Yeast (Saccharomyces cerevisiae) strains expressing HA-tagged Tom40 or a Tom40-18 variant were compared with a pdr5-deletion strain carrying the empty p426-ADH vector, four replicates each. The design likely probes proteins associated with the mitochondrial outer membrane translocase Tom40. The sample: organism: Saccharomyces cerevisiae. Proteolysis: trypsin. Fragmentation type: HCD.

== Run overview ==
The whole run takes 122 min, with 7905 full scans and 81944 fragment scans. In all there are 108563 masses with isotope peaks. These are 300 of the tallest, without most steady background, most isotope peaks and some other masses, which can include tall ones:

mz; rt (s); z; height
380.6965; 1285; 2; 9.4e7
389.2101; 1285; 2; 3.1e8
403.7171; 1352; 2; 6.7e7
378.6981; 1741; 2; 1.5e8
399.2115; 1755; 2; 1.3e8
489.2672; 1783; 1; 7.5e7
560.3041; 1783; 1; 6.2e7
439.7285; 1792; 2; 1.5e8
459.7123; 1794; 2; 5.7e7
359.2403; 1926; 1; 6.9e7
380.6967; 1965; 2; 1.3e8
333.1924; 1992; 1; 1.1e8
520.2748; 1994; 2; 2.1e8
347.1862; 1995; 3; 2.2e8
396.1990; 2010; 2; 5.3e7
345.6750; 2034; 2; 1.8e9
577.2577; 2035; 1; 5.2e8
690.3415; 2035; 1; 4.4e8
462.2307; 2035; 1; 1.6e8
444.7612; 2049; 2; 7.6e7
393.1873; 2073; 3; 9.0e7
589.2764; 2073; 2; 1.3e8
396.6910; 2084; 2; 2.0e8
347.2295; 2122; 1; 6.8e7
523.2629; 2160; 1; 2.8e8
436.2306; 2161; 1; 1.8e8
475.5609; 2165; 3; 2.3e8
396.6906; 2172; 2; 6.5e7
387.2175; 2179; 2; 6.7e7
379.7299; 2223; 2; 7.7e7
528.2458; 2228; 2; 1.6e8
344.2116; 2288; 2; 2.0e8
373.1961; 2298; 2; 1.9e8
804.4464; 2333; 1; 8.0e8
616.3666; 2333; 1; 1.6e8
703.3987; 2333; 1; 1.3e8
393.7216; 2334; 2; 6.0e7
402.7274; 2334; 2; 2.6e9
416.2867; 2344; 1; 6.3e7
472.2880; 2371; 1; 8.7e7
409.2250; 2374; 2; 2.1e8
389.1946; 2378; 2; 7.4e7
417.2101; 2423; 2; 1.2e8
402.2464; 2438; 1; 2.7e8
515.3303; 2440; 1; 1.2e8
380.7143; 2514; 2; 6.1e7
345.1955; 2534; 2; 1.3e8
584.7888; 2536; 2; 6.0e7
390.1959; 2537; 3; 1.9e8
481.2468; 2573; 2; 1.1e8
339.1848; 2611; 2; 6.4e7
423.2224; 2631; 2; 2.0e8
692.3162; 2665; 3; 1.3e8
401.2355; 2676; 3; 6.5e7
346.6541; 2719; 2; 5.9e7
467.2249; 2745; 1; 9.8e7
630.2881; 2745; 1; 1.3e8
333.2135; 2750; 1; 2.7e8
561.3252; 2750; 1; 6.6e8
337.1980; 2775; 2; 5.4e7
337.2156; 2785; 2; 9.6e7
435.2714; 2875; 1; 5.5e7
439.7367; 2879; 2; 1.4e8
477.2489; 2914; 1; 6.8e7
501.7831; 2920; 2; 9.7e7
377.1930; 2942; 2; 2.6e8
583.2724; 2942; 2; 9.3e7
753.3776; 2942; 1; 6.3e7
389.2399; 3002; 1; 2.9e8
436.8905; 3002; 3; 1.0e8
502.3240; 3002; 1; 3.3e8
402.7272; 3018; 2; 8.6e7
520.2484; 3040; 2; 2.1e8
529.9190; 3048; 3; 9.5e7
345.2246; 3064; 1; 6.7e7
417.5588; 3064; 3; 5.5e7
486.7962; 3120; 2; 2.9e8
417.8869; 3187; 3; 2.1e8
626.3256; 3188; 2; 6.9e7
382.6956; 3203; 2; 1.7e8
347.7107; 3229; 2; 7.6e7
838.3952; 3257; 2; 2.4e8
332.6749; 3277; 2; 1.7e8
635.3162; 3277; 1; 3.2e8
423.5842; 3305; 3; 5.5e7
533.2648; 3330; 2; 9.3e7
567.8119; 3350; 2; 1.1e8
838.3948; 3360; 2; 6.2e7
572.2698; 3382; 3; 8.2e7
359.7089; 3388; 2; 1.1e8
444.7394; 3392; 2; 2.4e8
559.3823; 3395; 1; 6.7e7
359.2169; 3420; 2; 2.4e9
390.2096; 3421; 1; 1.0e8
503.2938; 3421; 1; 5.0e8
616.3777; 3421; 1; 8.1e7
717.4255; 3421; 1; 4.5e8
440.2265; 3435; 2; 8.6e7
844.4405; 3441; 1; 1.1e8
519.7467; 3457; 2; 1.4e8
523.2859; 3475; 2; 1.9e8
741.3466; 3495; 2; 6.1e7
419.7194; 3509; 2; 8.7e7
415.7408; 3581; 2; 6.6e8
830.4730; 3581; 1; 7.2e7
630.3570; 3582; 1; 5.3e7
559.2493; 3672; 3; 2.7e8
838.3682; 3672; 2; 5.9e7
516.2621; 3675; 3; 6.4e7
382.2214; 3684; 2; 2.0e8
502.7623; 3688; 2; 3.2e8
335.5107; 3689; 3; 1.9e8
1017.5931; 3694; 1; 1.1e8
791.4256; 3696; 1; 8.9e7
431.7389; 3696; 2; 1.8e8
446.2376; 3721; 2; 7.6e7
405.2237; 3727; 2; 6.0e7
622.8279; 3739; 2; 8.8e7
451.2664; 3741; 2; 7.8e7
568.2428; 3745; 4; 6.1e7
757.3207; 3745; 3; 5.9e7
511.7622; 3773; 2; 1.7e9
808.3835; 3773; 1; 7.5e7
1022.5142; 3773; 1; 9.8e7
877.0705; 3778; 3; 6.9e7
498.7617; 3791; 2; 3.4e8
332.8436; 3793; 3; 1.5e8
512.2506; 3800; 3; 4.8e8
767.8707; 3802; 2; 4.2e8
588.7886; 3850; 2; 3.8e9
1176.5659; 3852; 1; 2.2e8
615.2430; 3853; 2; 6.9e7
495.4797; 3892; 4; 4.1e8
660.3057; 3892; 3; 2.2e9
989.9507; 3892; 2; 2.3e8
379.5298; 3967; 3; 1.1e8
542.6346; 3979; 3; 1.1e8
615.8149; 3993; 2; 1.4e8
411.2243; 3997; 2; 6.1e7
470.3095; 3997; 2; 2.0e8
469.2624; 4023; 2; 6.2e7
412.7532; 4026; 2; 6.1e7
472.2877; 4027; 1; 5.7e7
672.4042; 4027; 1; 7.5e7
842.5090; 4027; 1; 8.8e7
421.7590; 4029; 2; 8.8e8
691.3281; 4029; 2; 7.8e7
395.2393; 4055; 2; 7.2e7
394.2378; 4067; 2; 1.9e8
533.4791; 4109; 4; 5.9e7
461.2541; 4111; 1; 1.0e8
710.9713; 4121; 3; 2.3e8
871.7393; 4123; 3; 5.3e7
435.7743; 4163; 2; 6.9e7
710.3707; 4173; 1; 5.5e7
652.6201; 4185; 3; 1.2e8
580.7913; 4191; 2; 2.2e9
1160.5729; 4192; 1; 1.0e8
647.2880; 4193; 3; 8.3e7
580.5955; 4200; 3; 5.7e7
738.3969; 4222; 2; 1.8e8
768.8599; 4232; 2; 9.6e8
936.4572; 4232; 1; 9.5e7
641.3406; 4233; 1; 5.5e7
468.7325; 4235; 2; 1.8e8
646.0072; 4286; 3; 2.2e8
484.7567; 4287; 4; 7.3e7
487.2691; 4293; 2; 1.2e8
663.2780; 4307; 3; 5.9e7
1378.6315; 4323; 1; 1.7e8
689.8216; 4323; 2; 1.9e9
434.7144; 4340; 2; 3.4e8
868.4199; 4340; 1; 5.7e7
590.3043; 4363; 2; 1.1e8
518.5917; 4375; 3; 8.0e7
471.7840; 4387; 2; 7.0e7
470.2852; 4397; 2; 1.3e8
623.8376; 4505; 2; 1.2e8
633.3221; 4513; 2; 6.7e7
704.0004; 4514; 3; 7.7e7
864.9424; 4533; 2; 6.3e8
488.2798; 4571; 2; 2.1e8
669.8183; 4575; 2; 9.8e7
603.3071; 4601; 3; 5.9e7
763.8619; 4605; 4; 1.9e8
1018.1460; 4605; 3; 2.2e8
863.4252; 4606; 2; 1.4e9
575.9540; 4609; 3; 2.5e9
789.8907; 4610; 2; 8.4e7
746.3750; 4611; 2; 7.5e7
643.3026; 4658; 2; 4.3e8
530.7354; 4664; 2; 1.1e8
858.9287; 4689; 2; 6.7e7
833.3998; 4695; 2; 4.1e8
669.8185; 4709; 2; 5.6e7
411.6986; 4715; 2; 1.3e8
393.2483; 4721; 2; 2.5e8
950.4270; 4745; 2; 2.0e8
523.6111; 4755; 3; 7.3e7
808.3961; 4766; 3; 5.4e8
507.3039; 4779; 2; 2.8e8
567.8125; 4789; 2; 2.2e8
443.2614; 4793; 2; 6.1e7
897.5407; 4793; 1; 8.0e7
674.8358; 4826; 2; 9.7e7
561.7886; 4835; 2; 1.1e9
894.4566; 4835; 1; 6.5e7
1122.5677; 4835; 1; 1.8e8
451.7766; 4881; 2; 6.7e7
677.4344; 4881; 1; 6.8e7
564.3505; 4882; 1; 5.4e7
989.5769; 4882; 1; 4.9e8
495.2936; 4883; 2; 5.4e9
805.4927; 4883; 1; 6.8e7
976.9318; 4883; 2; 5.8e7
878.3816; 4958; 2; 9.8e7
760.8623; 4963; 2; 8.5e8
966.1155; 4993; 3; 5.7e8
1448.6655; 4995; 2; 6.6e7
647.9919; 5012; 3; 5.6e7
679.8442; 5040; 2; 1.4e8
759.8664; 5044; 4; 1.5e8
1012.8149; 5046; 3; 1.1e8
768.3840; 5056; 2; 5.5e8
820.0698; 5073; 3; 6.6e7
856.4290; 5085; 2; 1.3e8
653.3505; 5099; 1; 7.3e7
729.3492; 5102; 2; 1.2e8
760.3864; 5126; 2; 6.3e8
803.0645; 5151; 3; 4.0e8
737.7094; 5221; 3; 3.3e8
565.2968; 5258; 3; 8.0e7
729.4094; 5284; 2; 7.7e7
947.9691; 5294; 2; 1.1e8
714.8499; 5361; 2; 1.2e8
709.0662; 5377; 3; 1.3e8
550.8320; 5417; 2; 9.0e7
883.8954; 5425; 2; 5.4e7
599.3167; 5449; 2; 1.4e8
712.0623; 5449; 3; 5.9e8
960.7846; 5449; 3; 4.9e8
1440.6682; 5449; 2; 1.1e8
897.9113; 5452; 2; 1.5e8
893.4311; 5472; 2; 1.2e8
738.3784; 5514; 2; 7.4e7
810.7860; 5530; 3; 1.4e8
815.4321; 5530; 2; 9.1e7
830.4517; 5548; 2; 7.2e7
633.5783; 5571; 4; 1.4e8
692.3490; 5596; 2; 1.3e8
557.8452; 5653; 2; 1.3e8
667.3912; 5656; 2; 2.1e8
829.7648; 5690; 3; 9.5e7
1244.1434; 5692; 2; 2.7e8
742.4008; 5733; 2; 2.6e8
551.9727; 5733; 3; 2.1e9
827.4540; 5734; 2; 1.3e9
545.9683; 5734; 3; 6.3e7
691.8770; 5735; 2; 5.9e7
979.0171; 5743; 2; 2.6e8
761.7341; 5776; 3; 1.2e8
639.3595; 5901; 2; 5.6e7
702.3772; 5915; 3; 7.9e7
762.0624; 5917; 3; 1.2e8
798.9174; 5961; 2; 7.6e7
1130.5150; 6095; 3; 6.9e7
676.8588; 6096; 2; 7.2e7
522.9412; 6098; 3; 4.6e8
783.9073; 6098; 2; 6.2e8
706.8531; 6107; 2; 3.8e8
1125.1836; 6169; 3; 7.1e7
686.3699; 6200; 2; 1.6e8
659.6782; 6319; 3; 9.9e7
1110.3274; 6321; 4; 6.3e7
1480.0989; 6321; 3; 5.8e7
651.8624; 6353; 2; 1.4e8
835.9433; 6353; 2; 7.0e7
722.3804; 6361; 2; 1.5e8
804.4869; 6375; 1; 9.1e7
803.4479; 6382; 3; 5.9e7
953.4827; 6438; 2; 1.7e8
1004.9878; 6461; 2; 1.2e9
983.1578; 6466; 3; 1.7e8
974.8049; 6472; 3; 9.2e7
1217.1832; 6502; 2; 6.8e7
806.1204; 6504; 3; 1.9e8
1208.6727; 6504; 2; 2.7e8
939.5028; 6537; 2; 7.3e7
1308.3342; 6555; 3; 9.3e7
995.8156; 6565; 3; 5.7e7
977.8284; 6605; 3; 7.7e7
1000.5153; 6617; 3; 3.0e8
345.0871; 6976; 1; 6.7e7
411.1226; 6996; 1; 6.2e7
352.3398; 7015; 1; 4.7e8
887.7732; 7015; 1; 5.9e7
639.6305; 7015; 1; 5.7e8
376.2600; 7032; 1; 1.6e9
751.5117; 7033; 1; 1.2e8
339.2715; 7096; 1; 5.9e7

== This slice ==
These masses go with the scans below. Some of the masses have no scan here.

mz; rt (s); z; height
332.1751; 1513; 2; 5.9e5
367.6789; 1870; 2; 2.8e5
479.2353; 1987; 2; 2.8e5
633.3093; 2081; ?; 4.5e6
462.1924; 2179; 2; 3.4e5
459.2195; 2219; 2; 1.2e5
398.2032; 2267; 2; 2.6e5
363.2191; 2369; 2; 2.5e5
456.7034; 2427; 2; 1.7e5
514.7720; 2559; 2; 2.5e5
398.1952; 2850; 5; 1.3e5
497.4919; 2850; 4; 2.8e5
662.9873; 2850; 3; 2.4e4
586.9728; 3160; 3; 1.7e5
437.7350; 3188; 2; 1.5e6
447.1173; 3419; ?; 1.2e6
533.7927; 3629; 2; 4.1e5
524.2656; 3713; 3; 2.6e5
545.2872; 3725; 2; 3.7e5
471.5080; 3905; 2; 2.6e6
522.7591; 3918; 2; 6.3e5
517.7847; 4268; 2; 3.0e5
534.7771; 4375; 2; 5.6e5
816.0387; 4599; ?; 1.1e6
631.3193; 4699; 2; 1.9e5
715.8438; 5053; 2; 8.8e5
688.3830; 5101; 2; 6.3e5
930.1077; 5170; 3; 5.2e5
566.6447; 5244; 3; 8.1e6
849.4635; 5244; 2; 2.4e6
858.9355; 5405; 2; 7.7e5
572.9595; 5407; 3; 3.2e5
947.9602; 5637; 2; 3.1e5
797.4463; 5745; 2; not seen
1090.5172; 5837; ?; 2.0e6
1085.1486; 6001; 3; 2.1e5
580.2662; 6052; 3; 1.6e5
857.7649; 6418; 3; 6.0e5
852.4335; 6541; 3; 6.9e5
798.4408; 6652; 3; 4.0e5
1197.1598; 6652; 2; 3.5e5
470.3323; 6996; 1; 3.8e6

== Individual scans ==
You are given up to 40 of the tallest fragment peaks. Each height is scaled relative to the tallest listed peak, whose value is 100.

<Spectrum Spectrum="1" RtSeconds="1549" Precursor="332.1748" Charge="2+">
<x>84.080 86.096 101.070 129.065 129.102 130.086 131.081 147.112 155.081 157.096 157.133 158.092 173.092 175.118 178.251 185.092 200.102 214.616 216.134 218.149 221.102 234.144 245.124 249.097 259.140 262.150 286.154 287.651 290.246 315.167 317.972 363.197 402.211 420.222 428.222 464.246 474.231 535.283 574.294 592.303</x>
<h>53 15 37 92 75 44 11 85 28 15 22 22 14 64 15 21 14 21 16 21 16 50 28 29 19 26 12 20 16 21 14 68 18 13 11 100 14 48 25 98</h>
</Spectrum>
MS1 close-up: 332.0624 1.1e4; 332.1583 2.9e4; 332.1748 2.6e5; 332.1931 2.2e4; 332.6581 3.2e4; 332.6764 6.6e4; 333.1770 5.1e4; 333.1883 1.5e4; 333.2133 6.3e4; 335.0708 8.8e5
What each peak is:
y1 +R	175.118
y2 +S	262.150
y3 +T	363.197
y4 +T	464.246
y5 +A	535.283
y6 +G	592.303
b2 +AG	129.065
b3 +A	200.102
y1-NH3	158.092
y2-NH3	245.124
y5-H2O²⁺	259.140
y6-H2O	574.294
y6-H2O²⁺	287.651
a2	101.070
AT-H2O internal	155.081
AT internal	173.092
Candidates, best first:
1) AGATTSR (very strong)

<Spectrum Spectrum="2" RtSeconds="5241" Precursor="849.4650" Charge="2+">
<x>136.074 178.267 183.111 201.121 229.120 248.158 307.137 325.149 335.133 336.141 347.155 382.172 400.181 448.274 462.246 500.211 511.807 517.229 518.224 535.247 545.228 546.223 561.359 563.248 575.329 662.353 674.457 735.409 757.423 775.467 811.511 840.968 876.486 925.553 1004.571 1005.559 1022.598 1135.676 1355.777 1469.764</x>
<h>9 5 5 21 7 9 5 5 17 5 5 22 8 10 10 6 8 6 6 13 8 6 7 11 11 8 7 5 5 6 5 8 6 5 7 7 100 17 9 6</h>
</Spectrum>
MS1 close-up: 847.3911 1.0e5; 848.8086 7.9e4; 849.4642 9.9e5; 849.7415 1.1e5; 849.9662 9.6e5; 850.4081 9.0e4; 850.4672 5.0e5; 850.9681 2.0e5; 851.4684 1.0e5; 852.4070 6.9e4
What each peak is:
y2 +TK	248.158
y4 +SL	448.274
y5 +I	561.359
y6 +L	674.457
y7 +H	811.511
y8 +N	925.553
y9 +P	1022.598
y9²⁺	511.807
y10 +I	1135.676
y12 +GY	1355.777
y13²⁺ +N	735.409
b2 +EV	229.120
b4 +NG	400.181
b5 +Y	563.248
y9-H2O	1004.571
y9-NH3	1005.559
b3-H2O	325.149
b4-H2O	382.172
b5-H2O	545.228
b5-NH3	546.223
a2	201.121
precursor-NH3²⁺	840.968
NGY internal	335.133
IPNH internal	462.246
PNHLI internal	575.329
imm. Y	136.074
Candidates, best first:
1) EVNGYIPNHLISLTK (very strong)

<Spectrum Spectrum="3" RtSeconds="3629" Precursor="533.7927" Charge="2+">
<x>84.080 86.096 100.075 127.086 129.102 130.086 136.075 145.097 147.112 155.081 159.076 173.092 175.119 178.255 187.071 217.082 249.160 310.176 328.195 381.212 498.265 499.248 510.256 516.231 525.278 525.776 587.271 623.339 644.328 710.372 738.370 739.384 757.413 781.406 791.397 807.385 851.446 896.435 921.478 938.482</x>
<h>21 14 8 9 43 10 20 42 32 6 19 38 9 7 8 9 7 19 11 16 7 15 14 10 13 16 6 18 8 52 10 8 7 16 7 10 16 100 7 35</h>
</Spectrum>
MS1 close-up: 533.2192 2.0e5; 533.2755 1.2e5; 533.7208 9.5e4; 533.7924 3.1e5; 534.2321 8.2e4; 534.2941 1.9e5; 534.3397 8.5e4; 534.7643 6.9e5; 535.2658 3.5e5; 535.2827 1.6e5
What each peak is:
y1 +K	147.112
y2 +Y	310.176
y5 +EAL	623.339
y6 +D	738.370
y7 +I	851.446
y8 +S	938.482
b6	644.328
b7 +L	757.413
y1-H2O	129.102
y1-NH3	130.086
b7-H2O	739.384
precursor-NH3²⁺	525.278
imm. K-NH3	84.080
imm. L/I	86.096
imm. Y	136.075
precursor-NH3²⁺ M+1	525.776
Candidates, best first:
1) KSIDEALYK (very strong)

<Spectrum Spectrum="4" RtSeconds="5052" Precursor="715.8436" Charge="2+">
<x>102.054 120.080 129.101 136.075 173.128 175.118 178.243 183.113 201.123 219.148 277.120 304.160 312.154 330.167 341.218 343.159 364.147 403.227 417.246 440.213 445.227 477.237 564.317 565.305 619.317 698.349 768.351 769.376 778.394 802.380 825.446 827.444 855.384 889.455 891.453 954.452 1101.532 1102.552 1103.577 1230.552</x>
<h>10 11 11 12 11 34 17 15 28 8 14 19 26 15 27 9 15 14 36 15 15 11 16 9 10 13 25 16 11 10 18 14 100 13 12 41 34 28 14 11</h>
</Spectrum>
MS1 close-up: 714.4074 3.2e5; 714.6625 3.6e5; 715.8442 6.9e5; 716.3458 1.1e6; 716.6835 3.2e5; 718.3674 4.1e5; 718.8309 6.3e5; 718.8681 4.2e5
What each peak is:
y1 +R	175.118
y3 +LD	403.227
y6 +SYD	768.351
y7 +S	855.384
y8 +V	954.452
y9 +F	1101.532
y10 +E	1230.552
b2 +LS	201.123
b3 +E	330.167
b4 +F	477.237
b2-H2O	183.113
b3-H2O	312.154
a2	173.128
EF internal	277.120
SEF internal	364.147
imm. E	102.054
imm. F	120.080
imm. Y	136.075
Candidates, best first:
1) LSEFVSSYDLDR (very strong)

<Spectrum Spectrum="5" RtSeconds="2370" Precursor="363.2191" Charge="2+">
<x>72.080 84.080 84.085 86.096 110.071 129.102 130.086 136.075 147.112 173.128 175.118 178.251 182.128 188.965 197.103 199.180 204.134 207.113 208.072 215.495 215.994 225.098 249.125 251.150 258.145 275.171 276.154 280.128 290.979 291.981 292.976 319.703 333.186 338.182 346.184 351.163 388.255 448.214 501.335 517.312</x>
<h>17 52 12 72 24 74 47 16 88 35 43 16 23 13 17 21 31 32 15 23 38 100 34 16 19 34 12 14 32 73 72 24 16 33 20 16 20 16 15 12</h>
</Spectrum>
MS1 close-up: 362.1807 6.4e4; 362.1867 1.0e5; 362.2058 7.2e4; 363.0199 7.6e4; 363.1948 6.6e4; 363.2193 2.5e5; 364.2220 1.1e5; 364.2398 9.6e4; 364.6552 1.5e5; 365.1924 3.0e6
What each peak is:
y1 +K	147.112
y2 +G	204.134
y3 +A	275.171
y4 +L	388.255
y5 +I	501.335
y6²⁺ +H	319.703
b2 +SH	225.098
b3 +I	338.182
y1-H2O	129.102
y1-NH3	130.086
y3-NH3	258.145
a2	197.103
HI internal	251.150
imm. K-NH3	84.080
imm. L/I	86.096
imm. H	110.071
Candidates, best first:
1) SHILAGK (very strong)

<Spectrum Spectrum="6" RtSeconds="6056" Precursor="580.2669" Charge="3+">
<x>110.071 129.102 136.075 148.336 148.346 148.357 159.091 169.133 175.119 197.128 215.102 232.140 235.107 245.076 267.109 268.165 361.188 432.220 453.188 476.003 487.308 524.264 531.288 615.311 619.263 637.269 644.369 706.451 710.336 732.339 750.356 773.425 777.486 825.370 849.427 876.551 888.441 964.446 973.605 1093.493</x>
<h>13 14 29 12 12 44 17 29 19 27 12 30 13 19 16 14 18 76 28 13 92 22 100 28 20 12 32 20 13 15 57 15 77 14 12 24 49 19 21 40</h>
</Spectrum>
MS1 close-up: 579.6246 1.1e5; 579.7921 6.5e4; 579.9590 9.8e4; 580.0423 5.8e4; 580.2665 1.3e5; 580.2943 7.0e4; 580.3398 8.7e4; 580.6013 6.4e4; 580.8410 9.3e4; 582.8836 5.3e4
What each peak is:
y1 +R	175.119
y3 +YW	524.264
y4 +W	710.336
y5 +D	825.370
b2 +HE	267.109
imm. H	110.071
imm. Y	136.075
imm. W	159.091
Candidates, best first:
1) HELLEEYDWYWR (strong)

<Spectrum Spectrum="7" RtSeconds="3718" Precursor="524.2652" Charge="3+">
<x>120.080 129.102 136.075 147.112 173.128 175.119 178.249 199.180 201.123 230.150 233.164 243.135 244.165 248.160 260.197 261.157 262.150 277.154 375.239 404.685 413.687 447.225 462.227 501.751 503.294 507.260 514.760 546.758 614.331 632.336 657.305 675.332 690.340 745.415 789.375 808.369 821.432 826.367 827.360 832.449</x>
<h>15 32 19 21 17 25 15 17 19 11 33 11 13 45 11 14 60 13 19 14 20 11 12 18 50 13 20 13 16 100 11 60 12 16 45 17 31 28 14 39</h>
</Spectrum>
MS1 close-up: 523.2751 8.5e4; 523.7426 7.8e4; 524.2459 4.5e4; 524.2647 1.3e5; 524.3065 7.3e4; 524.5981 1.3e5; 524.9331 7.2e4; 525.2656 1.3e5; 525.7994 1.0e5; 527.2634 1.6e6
What each peak is:
y1 +R	175.119
y3 +SL	375.239
y4 +Q	503.294
y5 +E	632.336
y6 +L	745.415
y7 +S	832.449
b8	826.367
b8²⁺	413.687
y5-H2O	614.331
b8-H2O²⁺	404.685
a2	230.150
Candidates, best first:
1) KEHDSAASLEQSLR (strong)

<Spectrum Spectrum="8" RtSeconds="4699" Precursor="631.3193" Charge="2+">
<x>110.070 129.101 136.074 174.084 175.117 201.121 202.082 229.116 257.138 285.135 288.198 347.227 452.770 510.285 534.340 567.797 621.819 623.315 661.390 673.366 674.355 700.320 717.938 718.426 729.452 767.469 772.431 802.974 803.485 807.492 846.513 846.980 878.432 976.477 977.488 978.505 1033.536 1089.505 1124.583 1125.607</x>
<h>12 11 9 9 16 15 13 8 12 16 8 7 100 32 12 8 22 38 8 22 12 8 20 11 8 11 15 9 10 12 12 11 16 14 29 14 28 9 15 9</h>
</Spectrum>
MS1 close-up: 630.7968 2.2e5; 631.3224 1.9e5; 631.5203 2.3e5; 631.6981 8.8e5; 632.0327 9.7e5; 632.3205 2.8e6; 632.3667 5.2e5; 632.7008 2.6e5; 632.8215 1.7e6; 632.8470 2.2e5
What each peak is:
y1 +R	175.117
y2 +L	288.198
y7	878.432
y8 +V	977.488
y9 +F	1124.583
b2 +HF	285.135
a2	257.138
imm. H	110.070
Candidates, best first:
1) HFVSETWSLR (very strong)

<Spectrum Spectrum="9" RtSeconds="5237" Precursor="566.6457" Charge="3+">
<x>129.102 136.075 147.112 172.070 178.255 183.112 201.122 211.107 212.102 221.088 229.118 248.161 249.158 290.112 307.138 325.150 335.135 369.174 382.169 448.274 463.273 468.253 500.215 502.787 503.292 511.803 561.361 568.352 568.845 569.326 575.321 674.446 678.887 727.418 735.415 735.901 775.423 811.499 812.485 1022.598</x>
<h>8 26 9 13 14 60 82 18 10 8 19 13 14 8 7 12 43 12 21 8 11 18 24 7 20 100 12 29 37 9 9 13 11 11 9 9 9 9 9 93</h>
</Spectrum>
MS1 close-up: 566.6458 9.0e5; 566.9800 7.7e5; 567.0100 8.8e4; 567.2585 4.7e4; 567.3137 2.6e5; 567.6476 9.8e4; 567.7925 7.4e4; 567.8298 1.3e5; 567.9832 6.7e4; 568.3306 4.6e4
Same neutral mass as scan 2, at another charge and at about the same time. Recurring here: scan 2's y2, y4, y5, y6, y7, y9, y9²⁺ and y13²⁺.
What each peak is:
y1 +K	147.112
y2 +T	248.161
y4 +SL	448.274
y5 +I	561.361
y6 +L	674.446
y7 +H	811.499
y8²⁺ +N	463.273
y9 +P	1022.598
y9²⁺	511.803
y10²⁺ +I	568.352
y13²⁺ +NGY	735.415
b2 +EV	229.118
y1-H2O	129.102
y9-NH3²⁺	503.292
b2-H2O	211.107
b3-H2O	325.150
b4-H2O	382.169
a2	201.122
NG internal	172.070
PN internal	212.102
NGY internal	335.135
imm. Y	136.075
Candidates, best first:
1) EVNGYIPNHLISLTK (very strong)

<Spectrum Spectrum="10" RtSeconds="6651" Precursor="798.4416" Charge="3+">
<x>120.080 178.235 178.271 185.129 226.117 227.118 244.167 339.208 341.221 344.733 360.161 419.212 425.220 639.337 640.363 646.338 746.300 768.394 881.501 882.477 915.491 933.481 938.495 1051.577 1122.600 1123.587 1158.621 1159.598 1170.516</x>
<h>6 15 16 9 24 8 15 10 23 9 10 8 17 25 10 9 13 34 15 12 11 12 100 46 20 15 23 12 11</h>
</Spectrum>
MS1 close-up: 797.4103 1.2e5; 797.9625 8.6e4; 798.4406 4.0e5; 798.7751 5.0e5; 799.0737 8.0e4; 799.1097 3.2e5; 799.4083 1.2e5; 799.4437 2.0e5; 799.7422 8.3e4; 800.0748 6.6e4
What each peak is:
y3 +YSR	425.220
y5 +TL	639.337
y6 +E	768.394
y8 +GL	938.495
y9 +L	1051.577
y10 +A	1122.600
b11	1158.621
b9-H2O	915.491
LA internal	185.129
PQ internal	226.117
imm. F	120.080
Candidates, best first:
1) VASFLQSVTPQLALGLETLYSR (strong)

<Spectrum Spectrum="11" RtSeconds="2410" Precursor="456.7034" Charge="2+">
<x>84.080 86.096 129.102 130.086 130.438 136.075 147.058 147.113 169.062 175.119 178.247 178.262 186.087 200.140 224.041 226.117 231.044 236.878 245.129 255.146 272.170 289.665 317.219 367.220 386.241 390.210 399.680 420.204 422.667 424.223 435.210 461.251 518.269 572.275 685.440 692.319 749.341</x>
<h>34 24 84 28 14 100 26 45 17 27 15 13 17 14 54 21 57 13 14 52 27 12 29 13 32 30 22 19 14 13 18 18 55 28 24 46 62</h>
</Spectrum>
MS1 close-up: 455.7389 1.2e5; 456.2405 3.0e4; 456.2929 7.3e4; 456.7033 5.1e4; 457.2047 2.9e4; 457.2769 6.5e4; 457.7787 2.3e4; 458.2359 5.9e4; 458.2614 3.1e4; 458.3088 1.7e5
What each peak is:
y1 +R	175.119
y4 +GGT	390.210
y5 +A	461.251
y6 +G	518.269
y7 +C[+71.0371]	692.319
y8 +G	749.341
GAG internal	186.087
imm. Y	136.075
Candidates, best first:
1) YGC[+71.0371]GAGGTR (strong)

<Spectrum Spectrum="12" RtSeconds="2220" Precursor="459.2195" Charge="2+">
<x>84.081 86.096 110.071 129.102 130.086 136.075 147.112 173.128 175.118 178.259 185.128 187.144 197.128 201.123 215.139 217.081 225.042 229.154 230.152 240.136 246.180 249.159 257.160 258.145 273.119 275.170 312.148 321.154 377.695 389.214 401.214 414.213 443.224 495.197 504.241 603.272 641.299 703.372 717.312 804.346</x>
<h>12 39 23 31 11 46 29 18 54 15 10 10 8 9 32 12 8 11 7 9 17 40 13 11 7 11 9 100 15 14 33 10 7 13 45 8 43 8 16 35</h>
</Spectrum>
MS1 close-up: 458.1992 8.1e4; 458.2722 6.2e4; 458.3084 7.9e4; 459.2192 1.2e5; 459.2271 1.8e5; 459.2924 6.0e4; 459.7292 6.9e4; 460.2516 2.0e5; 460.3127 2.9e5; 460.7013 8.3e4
What each peak is:
y1 +R	175.118
y3 +PE	401.214
y5 +SD	603.272
y6 +N	717.312
y7 +S	804.346
b2 +IS	201.123
a2	173.128
imm. L/I	86.096
Candidates, best first:
1) ISNSDPER (very strong)

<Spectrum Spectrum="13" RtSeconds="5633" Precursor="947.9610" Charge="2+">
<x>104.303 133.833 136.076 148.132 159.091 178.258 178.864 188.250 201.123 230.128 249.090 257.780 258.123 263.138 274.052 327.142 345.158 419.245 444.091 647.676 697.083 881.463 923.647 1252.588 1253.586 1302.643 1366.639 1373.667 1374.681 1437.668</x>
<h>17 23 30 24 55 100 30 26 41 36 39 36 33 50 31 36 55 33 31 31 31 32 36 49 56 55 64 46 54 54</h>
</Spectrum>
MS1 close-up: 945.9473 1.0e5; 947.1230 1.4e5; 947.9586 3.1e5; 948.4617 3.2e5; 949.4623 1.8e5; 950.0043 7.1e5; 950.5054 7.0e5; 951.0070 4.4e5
What each peak is:
y2 +PF	263.138
y3 +R	419.245
y11	1252.588
y12 +N	1366.639
y13 +A	1437.668
b2 +WA	258.123
b3 +S	345.158
y12-CH4SO	1302.643
b3-H2O	327.142
a2	230.128
imm. W	159.091
y11 M+1	1253.586
Candidates, best first:
1) WASLANSDVM(ox)SNIARPF (strong)

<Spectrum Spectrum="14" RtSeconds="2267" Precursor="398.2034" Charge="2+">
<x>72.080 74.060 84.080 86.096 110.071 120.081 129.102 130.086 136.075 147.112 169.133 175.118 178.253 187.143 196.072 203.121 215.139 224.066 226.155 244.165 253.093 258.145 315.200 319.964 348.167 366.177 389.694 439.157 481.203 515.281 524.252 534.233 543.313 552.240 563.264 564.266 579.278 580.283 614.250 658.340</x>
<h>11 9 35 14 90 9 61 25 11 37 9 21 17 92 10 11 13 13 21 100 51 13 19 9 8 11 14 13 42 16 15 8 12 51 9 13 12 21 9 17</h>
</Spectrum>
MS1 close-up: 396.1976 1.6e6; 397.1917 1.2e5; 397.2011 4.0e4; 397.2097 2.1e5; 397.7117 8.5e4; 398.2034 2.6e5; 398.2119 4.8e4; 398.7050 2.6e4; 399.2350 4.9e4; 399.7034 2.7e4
What each peak is:
y1 +K	147.112
y2 +P	244.165
y3 +A	315.200
y5 +ID	543.313
y6 +D	658.340
b2 +HD	253.093
b3 +I	366.177
b4 +D	481.203
b5 +A	552.240
y1-H2O	129.102
y1-NH3	130.086
y2-H2O	226.155
b3-H2O	348.167
b5-H2O	534.233
precursor-NH3²⁺	389.694
imm. K-NH3	84.080
imm. L/I	86.096
imm. H	110.071
Candidates, best first:
1) HDIDAPK (very strong)

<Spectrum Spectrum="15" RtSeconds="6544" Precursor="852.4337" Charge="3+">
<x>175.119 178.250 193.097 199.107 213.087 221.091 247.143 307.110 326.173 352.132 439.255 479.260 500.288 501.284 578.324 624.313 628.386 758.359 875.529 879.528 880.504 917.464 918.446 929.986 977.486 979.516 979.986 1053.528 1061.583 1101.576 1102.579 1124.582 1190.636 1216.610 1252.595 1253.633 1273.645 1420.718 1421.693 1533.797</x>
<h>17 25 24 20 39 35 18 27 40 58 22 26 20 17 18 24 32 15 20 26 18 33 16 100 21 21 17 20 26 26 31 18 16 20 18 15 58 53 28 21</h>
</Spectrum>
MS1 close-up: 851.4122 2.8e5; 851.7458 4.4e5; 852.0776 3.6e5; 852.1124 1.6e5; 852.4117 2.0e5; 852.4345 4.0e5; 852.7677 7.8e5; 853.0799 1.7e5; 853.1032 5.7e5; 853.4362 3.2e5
What each peak is:
y1 +R	175.119
y4 +PID	500.288
y5 +K	628.386
y8 +SSD	917.464
y10 +AI	1101.576
y11 +D	1216.610
y12 +G	1273.645
y13 +F	1420.718
y14 +L	1533.797
y17²⁺ +PDI	929.986
y18²⁺ +V	979.516
y20²⁺ +VF	1102.579
b2 +GY	221.091
b3 +M	352.132
b21-H2O²⁺	1124.582
a2	193.097
PD internal	213.087
VF internal	247.143
PDI internal	326.173
PDIL internal	439.255
Candidates, best first:
1) GYMVFVPDILFGDAISSDKPIDR (very strong)

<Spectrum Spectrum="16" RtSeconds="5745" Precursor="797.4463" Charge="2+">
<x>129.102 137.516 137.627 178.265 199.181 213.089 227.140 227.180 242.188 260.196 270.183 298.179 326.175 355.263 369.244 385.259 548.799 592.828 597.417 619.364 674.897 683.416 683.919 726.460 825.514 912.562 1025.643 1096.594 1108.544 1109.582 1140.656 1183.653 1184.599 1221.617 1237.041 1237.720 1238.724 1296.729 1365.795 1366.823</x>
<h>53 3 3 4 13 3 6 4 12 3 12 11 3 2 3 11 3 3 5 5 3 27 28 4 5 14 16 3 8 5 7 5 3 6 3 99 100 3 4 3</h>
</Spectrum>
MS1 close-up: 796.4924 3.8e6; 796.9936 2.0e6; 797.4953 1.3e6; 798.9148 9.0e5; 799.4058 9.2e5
What each peak is:
y2 +LK	260.196
y9	1096.594
y9²⁺	548.799
y10 +S	1183.653
y11 +I	1296.729
b2 +(ac)-AL	227.140
b3 +A	298.179
b10	1108.544
b11 +I	1221.617
y1-H2O	129.102
y2-H2O	242.188
a3	270.183
Candidates, best first:
1) (ac)-ALAISHEDTQILLK (strong)
Probably co-isolated: LLKPDLSVELVPLR, 2+, precursor 796.49. Ions: y3 385.259, y6 726.460, y8 912.562, y9 1025.643, y11 1237.720

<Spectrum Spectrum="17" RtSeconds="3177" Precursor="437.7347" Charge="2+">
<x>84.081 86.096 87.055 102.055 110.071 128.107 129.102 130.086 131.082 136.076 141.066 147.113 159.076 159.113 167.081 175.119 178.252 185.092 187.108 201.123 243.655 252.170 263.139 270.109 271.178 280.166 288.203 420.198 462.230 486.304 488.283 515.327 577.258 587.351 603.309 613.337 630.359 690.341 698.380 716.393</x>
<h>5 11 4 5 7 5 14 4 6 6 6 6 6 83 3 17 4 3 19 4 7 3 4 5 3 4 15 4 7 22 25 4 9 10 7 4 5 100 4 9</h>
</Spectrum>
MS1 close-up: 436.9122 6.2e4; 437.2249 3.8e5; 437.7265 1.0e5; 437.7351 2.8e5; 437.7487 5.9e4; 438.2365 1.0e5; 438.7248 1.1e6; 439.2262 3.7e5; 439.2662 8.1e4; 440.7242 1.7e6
What each peak is:
y1 +R	175.119
y2 +L	288.203
y4 +PT	486.304
y4²⁺	243.655
y5 +T	587.351
y6 +E	716.393
b2 +GT	159.076
y2-NH3	271.178
y6-H2O	698.380
b2-H2O	141.066
b3-H2O	270.109
a2	131.082
imm. L/I	86.096
imm. E	102.055
Candidates, best first:
1) GTETPTLR (strong)

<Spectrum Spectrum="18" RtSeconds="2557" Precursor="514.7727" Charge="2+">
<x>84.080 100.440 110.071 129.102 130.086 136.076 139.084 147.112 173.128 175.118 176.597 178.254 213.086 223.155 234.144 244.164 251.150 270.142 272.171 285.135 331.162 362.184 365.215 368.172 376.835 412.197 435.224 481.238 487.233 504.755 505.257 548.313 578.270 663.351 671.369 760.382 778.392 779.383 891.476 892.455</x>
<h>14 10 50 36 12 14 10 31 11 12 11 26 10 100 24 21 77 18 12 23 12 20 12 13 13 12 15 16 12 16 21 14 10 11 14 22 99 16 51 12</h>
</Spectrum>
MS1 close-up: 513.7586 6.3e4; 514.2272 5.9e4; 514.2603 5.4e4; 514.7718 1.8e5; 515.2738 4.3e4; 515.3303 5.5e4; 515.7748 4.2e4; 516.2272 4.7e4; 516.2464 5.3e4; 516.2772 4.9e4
What each peak is:
y1 +K	147.112
y2 +S	234.144
y7	778.392
y8 +I	891.476
b2 +HI	251.150
b4 +ET	481.238
y1-H2O	129.102
y1-NH3	130.086
y3-NH3	331.162
y7-H2O	760.382
b3-H2O	362.184
b6-H2O	663.351
a2	223.155
imm. K-NH3	84.080
imm. H	110.071
Candidates, best first:
1) HIETLSNSK (very strong)

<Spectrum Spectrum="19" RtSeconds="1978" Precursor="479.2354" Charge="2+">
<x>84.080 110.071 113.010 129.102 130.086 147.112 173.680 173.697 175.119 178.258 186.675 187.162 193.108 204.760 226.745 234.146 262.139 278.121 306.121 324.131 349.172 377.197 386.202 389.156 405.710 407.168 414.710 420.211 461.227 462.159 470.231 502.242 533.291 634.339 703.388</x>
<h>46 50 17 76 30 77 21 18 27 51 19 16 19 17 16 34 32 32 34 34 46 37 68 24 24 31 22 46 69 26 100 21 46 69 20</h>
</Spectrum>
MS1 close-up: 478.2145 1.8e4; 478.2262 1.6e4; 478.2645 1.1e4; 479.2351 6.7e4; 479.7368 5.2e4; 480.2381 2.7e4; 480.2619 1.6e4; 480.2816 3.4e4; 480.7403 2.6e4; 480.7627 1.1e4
What each peak is:
y1 +K	147.112
y2 +D	262.139
y3 +S	349.172
y4 +A	420.211
y5 +L	533.291
y6 +T	634.339
y7²⁺ +H	386.202
y8²⁺ +G	414.710
b3 +EGH	324.131
y1-H2O	129.102
y1-NH3	130.086
y7-H2O²⁺	377.197
y8-H2O²⁺	405.710
b3-H2O	306.121
b4-H2O	407.168
precursor-H2O²⁺	470.231
imm. K-NH3	84.080
imm. H	110.071
Candidates, best first:
1) EGHTLASDK (very strong)

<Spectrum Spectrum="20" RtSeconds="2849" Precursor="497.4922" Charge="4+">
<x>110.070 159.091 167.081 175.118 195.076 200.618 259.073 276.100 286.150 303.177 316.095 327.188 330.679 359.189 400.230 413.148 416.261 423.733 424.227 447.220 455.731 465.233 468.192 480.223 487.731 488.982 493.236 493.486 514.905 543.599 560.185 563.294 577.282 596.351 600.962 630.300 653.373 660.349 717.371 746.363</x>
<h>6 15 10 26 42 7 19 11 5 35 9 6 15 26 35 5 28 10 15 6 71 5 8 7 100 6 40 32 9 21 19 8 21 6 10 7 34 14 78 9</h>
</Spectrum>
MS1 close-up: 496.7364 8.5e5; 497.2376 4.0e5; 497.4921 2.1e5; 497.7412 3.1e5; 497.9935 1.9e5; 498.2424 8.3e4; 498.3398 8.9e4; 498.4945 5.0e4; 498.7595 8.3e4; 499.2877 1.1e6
What each peak is:
y1 +R	175.118
y2 +Q	303.177
y3 +P	400.230
y3²⁺	200.618
y12²⁺	746.363
y13³⁺ +H	543.599
y14³⁺ +T	577.282
y15³⁺ +A	600.962
y2-NH3	286.150
b11-NH3²⁺	630.300
precursor-NH3⁴⁺	493.236
imm. H	110.070
imm. W	159.091
precursor-NH3⁴⁺ M+1	493.486
Candidates, best first:
1) WATHGRPEQVNC[+71.0371]HPQR (strong)

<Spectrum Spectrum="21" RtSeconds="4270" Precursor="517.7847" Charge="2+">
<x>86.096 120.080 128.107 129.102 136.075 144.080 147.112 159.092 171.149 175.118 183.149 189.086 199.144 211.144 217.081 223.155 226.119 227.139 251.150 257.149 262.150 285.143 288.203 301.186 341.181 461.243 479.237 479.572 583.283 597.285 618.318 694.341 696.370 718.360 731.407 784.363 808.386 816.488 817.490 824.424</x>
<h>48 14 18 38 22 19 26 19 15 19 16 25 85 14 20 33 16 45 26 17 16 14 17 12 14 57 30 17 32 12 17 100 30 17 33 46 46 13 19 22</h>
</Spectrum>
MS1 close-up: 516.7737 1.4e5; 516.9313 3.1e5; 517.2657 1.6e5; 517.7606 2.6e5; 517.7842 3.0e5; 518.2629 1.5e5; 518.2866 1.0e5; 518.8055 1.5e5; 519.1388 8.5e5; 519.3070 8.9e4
What each peak is:
y1 +R	175.118
y2 +S	262.150
y5 +GYT	583.283
y6 +I	696.370
y7 +Q	824.424
y8²⁺ +P	461.243
b2 +LP	211.144
a2	183.149
imm. L/I	86.096
imm. Y	136.075
Candidates, best first:
1) LPQIGYTSR (very strong)

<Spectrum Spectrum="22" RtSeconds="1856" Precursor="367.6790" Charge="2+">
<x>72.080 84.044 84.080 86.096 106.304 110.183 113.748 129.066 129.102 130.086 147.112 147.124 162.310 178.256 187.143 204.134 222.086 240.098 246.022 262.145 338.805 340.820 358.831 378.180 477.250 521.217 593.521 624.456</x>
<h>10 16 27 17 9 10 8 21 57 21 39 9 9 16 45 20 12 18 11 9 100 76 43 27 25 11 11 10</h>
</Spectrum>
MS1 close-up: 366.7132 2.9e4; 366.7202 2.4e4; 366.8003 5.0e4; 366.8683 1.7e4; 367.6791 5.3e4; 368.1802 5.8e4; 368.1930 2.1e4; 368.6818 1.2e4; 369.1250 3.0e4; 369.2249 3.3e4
What each peak is: no assignments
Candidates, best first: none found

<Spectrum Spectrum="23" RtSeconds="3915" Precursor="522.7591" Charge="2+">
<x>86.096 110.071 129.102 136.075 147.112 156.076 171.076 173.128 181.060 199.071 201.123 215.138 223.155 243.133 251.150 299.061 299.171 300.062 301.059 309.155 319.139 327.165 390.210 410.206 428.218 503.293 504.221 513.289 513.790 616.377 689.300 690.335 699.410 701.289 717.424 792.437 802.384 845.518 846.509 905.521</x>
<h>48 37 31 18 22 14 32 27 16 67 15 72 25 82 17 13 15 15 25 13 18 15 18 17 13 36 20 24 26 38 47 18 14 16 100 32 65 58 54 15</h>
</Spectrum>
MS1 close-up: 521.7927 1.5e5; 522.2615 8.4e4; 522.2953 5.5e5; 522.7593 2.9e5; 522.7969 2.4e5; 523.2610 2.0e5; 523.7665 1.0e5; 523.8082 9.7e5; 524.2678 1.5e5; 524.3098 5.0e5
What each peak is:
y1 +H	156.076
y2 +Y	319.139
y4 +GQ	504.221
y6 +GQ	689.300
y7 +L	802.384
b2 +LE	243.133
a2	215.138
LGQ internal	299.171
imm. L/I	86.096
imm. H	110.071
imm. Y	136.075
Candidates, best first:
1) LELGQGQYH (very strong)

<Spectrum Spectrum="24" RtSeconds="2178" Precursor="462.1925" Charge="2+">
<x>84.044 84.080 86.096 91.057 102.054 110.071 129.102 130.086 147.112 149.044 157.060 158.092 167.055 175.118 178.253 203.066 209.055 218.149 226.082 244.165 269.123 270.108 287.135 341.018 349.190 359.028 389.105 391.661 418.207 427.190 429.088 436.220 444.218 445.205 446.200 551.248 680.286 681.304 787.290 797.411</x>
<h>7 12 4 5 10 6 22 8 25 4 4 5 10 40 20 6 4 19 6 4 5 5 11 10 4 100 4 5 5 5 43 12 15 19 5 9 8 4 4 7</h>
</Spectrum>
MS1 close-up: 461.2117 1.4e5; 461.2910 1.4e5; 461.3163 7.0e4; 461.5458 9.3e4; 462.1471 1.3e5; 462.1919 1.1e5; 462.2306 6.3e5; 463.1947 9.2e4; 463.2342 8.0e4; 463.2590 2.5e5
What each peak is:
y1 +K	147.112
y2 +A	218.149
y3 +M	349.190
y4 +S	436.220
y5 +D	551.248
y6 +E	680.286
y1-H2O	129.102
y1-NH3	130.086
y4-H2O	418.207
b2-H2O	226.082
a1	102.054
imm. E-H2O	84.044
imm. K-NH3	84.080
Candidates, best first:
1) ENEDSMAK (very strong)

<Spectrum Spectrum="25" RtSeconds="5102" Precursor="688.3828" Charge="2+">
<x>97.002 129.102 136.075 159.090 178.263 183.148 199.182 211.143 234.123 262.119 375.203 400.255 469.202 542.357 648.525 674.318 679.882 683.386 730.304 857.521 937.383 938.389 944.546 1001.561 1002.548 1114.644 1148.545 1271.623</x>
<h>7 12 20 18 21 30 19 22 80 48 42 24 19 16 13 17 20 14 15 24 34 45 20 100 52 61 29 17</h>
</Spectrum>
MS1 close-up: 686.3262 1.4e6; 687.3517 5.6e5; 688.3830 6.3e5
What each peak is:
y4	400.255
y10	944.546
y11 +G	1001.561
y12 +L	1114.644
b2 +NF	262.119
b3 +L	375.203
y1-H2O	129.102
a2	234.123
Candidates, best first:
1) NFLGSTTLAAGPVK (strong)

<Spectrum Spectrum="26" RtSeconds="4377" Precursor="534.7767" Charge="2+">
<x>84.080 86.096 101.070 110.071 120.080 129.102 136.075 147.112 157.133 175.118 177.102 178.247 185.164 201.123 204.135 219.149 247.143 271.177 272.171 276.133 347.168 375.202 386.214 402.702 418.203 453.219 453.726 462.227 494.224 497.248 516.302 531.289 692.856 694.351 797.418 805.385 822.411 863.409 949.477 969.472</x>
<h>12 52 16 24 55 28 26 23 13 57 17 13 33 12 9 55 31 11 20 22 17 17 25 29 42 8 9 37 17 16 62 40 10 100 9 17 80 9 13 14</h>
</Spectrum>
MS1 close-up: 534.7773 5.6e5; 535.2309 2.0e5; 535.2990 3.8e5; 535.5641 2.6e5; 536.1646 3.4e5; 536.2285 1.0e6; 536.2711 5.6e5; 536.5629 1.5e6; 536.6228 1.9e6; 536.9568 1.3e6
What each peak is:
y1 +R	175.118
y3 +GD	347.168
y4 +A	418.203
y5 +I	531.289
y6 +Y	694.351
y7 +Q	822.411
y8 +F	969.472
b2 +VF	247.143
b3 +Q	375.202
y7-NH3	805.385
y7-H2O²⁺	402.702
a2	219.149
FQ internal	276.133
imm. L/I	86.096
imm. Q	101.070
imm. F	120.080
imm. Y	136.075
Candidates, best first:
1) VFQYIAGDR (very strong)

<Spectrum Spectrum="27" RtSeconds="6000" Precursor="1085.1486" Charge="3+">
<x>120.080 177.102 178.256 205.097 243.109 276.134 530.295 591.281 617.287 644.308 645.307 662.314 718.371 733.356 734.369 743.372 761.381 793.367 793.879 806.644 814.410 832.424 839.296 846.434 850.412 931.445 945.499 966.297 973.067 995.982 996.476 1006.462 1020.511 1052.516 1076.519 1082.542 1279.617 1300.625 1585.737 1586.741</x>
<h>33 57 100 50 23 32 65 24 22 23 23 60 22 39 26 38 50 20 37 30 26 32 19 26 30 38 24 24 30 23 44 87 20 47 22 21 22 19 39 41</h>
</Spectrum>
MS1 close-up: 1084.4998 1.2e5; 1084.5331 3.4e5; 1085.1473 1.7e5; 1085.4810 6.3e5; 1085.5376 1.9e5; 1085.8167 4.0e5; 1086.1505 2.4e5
What each peak is:
y6	530.295
y8 +ST	718.371
y9 +Q	846.434
y10 +V	945.499
y11 +H	1082.542
y16	1585.737
y16²⁺	793.367
y18²⁺ +YI	931.445
y19²⁺ +E	995.982
y20²⁺ +L	1052.516
b2 +GF	205.097
b3 +A	276.134
a2	177.102
imm. F	120.080
y19²⁺ M+1	996.476
y16 M+1	1586.741
Candidates, best first:
1) GFAEDGDEDDVLEYIGSETEHVQSTPAGGTK (strong)

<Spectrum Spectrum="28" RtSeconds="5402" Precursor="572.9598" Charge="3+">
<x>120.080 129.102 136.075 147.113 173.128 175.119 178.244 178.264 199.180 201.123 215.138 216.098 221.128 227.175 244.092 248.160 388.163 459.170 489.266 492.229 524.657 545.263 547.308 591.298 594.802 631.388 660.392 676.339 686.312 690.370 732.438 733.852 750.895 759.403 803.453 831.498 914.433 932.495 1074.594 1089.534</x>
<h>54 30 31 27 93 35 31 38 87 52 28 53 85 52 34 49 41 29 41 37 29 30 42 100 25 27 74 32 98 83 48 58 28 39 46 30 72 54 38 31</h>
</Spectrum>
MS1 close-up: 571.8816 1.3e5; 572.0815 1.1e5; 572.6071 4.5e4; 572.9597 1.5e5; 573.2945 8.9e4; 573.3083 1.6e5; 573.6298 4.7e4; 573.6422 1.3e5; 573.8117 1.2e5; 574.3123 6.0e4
What each peak is:
y1 +K	147.113
y2 +T	248.160
y4 +ED	492.229
y5 +V	591.298
y6 +V	690.370
y7 +I	803.453
y8 +E	932.495
b6	686.312
b8 +VE	914.433
y1-H2O	129.102
Candidates, best first:
1) NDDKNVVEIVVEDTK (very strong)

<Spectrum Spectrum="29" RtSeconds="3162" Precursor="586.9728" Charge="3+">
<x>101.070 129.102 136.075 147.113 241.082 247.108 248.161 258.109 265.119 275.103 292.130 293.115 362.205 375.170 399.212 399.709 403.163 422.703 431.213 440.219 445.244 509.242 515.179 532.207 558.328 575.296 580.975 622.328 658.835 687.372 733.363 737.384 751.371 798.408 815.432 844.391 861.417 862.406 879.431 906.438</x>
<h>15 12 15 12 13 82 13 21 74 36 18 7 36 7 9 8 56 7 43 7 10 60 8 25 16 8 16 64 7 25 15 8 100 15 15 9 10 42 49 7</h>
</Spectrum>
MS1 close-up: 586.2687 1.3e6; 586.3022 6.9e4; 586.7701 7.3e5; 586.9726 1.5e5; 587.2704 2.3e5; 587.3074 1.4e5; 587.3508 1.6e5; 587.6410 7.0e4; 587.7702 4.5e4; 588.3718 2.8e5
What each peak is:
y1 +K	147.113
y8	906.438
y12²⁺	658.835
y1-H2O	129.102
b7-NH3	737.384
a1	101.070
precursor-H2O³⁺	580.975
Candidates, best first:
1) QVSKPVDVENDAAMKK (weak)

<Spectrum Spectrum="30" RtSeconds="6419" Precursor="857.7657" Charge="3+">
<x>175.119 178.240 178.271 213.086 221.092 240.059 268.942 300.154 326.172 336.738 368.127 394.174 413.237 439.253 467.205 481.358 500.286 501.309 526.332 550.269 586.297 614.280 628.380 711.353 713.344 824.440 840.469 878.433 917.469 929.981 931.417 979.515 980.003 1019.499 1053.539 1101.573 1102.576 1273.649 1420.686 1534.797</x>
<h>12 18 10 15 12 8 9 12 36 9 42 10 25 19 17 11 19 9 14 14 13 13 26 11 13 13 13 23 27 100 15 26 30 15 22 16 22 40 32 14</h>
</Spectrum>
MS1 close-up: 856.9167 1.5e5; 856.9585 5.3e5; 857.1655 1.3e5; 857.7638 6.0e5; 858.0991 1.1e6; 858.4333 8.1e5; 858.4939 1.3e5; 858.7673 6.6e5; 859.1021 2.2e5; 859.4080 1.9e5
Compared with scan 15, this peptide measures about 16.00 Da heavier. Shared peaks include that scan's y4, y5, y8, y10, y12, y17²⁺, y18²⁺ and y20²⁺. Shifted by that mass: that scan's b3 to 368.127.
What each peak is:
y1 +R	175.119
y4 +PID	500.286
y5 +K	628.380
y8 +SSD	917.469
y10 +AI	1101.573
y12 +GD	1273.649
y13 +F	1420.686
y17²⁺	929.981
y18²⁺ +V	979.515
y20²⁺ +VF	1102.576
b2 +GY	221.092
b3 +M(ox)	368.127
b4 +V	467.205
b6 +FV	713.344
b5-CH4SO	550.269
PD internal	213.086
DAI internal	300.154
PDI internal	326.172
PDIL internal	439.253
Candidates, best first:
1) GYM(ox)VFVPDILFGDAISSDKPIDR (very strong)

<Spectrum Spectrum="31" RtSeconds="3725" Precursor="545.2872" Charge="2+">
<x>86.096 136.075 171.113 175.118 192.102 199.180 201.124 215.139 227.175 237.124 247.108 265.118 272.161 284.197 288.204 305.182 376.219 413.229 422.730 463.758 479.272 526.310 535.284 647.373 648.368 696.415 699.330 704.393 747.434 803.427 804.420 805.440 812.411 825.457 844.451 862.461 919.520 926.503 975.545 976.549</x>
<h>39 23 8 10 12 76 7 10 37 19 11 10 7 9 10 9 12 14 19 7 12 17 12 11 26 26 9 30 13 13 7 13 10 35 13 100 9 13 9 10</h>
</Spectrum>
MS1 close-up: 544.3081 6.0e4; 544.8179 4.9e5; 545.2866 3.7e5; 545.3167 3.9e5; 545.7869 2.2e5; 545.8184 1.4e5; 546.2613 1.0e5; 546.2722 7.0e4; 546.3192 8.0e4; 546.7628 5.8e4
What each peak is:
y1 +R	175.118
y3 +TH	413.229
y4 +L	526.310
y6 +GL	696.415
y7 +E	825.457
y8 +T	926.503
y8²⁺	463.758
b2 +YT	265.118
b2-H2O	247.108
a2	237.124
GLL internal	284.197
imm. L/I	86.096
imm. Y	136.075
Candidates, best first:
1) YTEGLLTHR (very strong)

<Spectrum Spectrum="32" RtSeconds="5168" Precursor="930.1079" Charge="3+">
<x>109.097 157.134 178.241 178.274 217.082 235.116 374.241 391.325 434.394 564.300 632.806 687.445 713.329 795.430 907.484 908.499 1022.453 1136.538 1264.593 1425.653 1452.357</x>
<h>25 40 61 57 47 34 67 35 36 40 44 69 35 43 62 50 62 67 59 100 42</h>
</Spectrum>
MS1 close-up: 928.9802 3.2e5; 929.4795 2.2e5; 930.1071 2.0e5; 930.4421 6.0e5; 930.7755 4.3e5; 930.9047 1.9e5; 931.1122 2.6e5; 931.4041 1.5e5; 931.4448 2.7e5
What each peak is:
y4	374.241
y7 +TLV	687.445
y14	1425.653
y14²⁺	713.329
b2 +SE	217.082
b10	1136.538
b11 +Q	1264.593
b11²⁺	632.806
Candidates, best first:
1) SEPHITELDNQVGDGDC[+71.0371]GYTLVAGVK (weak)

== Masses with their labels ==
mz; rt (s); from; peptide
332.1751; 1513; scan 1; AGATTSR
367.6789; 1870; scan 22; unlabelled
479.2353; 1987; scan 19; EGHTLASDK
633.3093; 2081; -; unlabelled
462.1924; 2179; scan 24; ENEDSMAK
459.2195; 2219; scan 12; ISNSDPER
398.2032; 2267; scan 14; HDIDAPK
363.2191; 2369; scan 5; SHILAGK
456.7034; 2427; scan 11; YGC[+71.0371]GAGGTR
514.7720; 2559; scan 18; HIETLSNSK
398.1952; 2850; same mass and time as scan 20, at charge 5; WATHGRPEQVNC[+71.0371]HPQR
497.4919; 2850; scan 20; WATHGRPEQVNC[+71.0371]HPQR
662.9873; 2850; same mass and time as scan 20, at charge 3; WATHGRPEQVNC[+71.0371]HPQR
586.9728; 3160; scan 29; QVSKPVDVENDAAMKK (uncertain)
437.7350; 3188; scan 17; GTETPTLR
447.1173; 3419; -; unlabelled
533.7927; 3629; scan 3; KSIDEALYK
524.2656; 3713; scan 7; KEHDSAASLEQSLR
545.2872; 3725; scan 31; YTEGLLTHR
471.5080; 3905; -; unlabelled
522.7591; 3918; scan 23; LELGQGQYH
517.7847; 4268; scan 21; LPQIGYTSR
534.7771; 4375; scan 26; VFQYIAGDR
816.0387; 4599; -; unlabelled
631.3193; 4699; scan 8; HFVSETWSLR
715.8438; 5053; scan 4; LSEFVSSYDLDR
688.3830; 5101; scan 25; NFLGSTTLAAGPVK
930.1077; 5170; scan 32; SEPHITELDNQVGDGDC[+71.0371]GYTLVAGVK (uncertain)
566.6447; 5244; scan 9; EVNGYIPNHLISLTK
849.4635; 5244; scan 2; EVNGYIPNHLISLTK
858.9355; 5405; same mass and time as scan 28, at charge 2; NDDKNVVEIVVEDTK
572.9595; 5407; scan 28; NDDKNVVEIVVEDTK
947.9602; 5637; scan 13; WASLANSDVM(ox)SNIARPF
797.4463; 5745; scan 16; (ac)-ALAISHEDTQILLK
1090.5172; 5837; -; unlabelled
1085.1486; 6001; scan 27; GFAEDGDEDDVLEYIGSETEHVQSTPAGGTK
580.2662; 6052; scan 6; HELLEEYDWYWR
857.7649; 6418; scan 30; GYM(ox)VFVPDILFGDAISSDKPIDR
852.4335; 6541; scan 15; GYMVFVPDILFGDAISSDKPIDR
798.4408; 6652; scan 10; VASFLQSVTPQLALGLETLYSR
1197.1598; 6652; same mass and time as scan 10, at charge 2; VASFLQSVTPQLALGLETLYSR
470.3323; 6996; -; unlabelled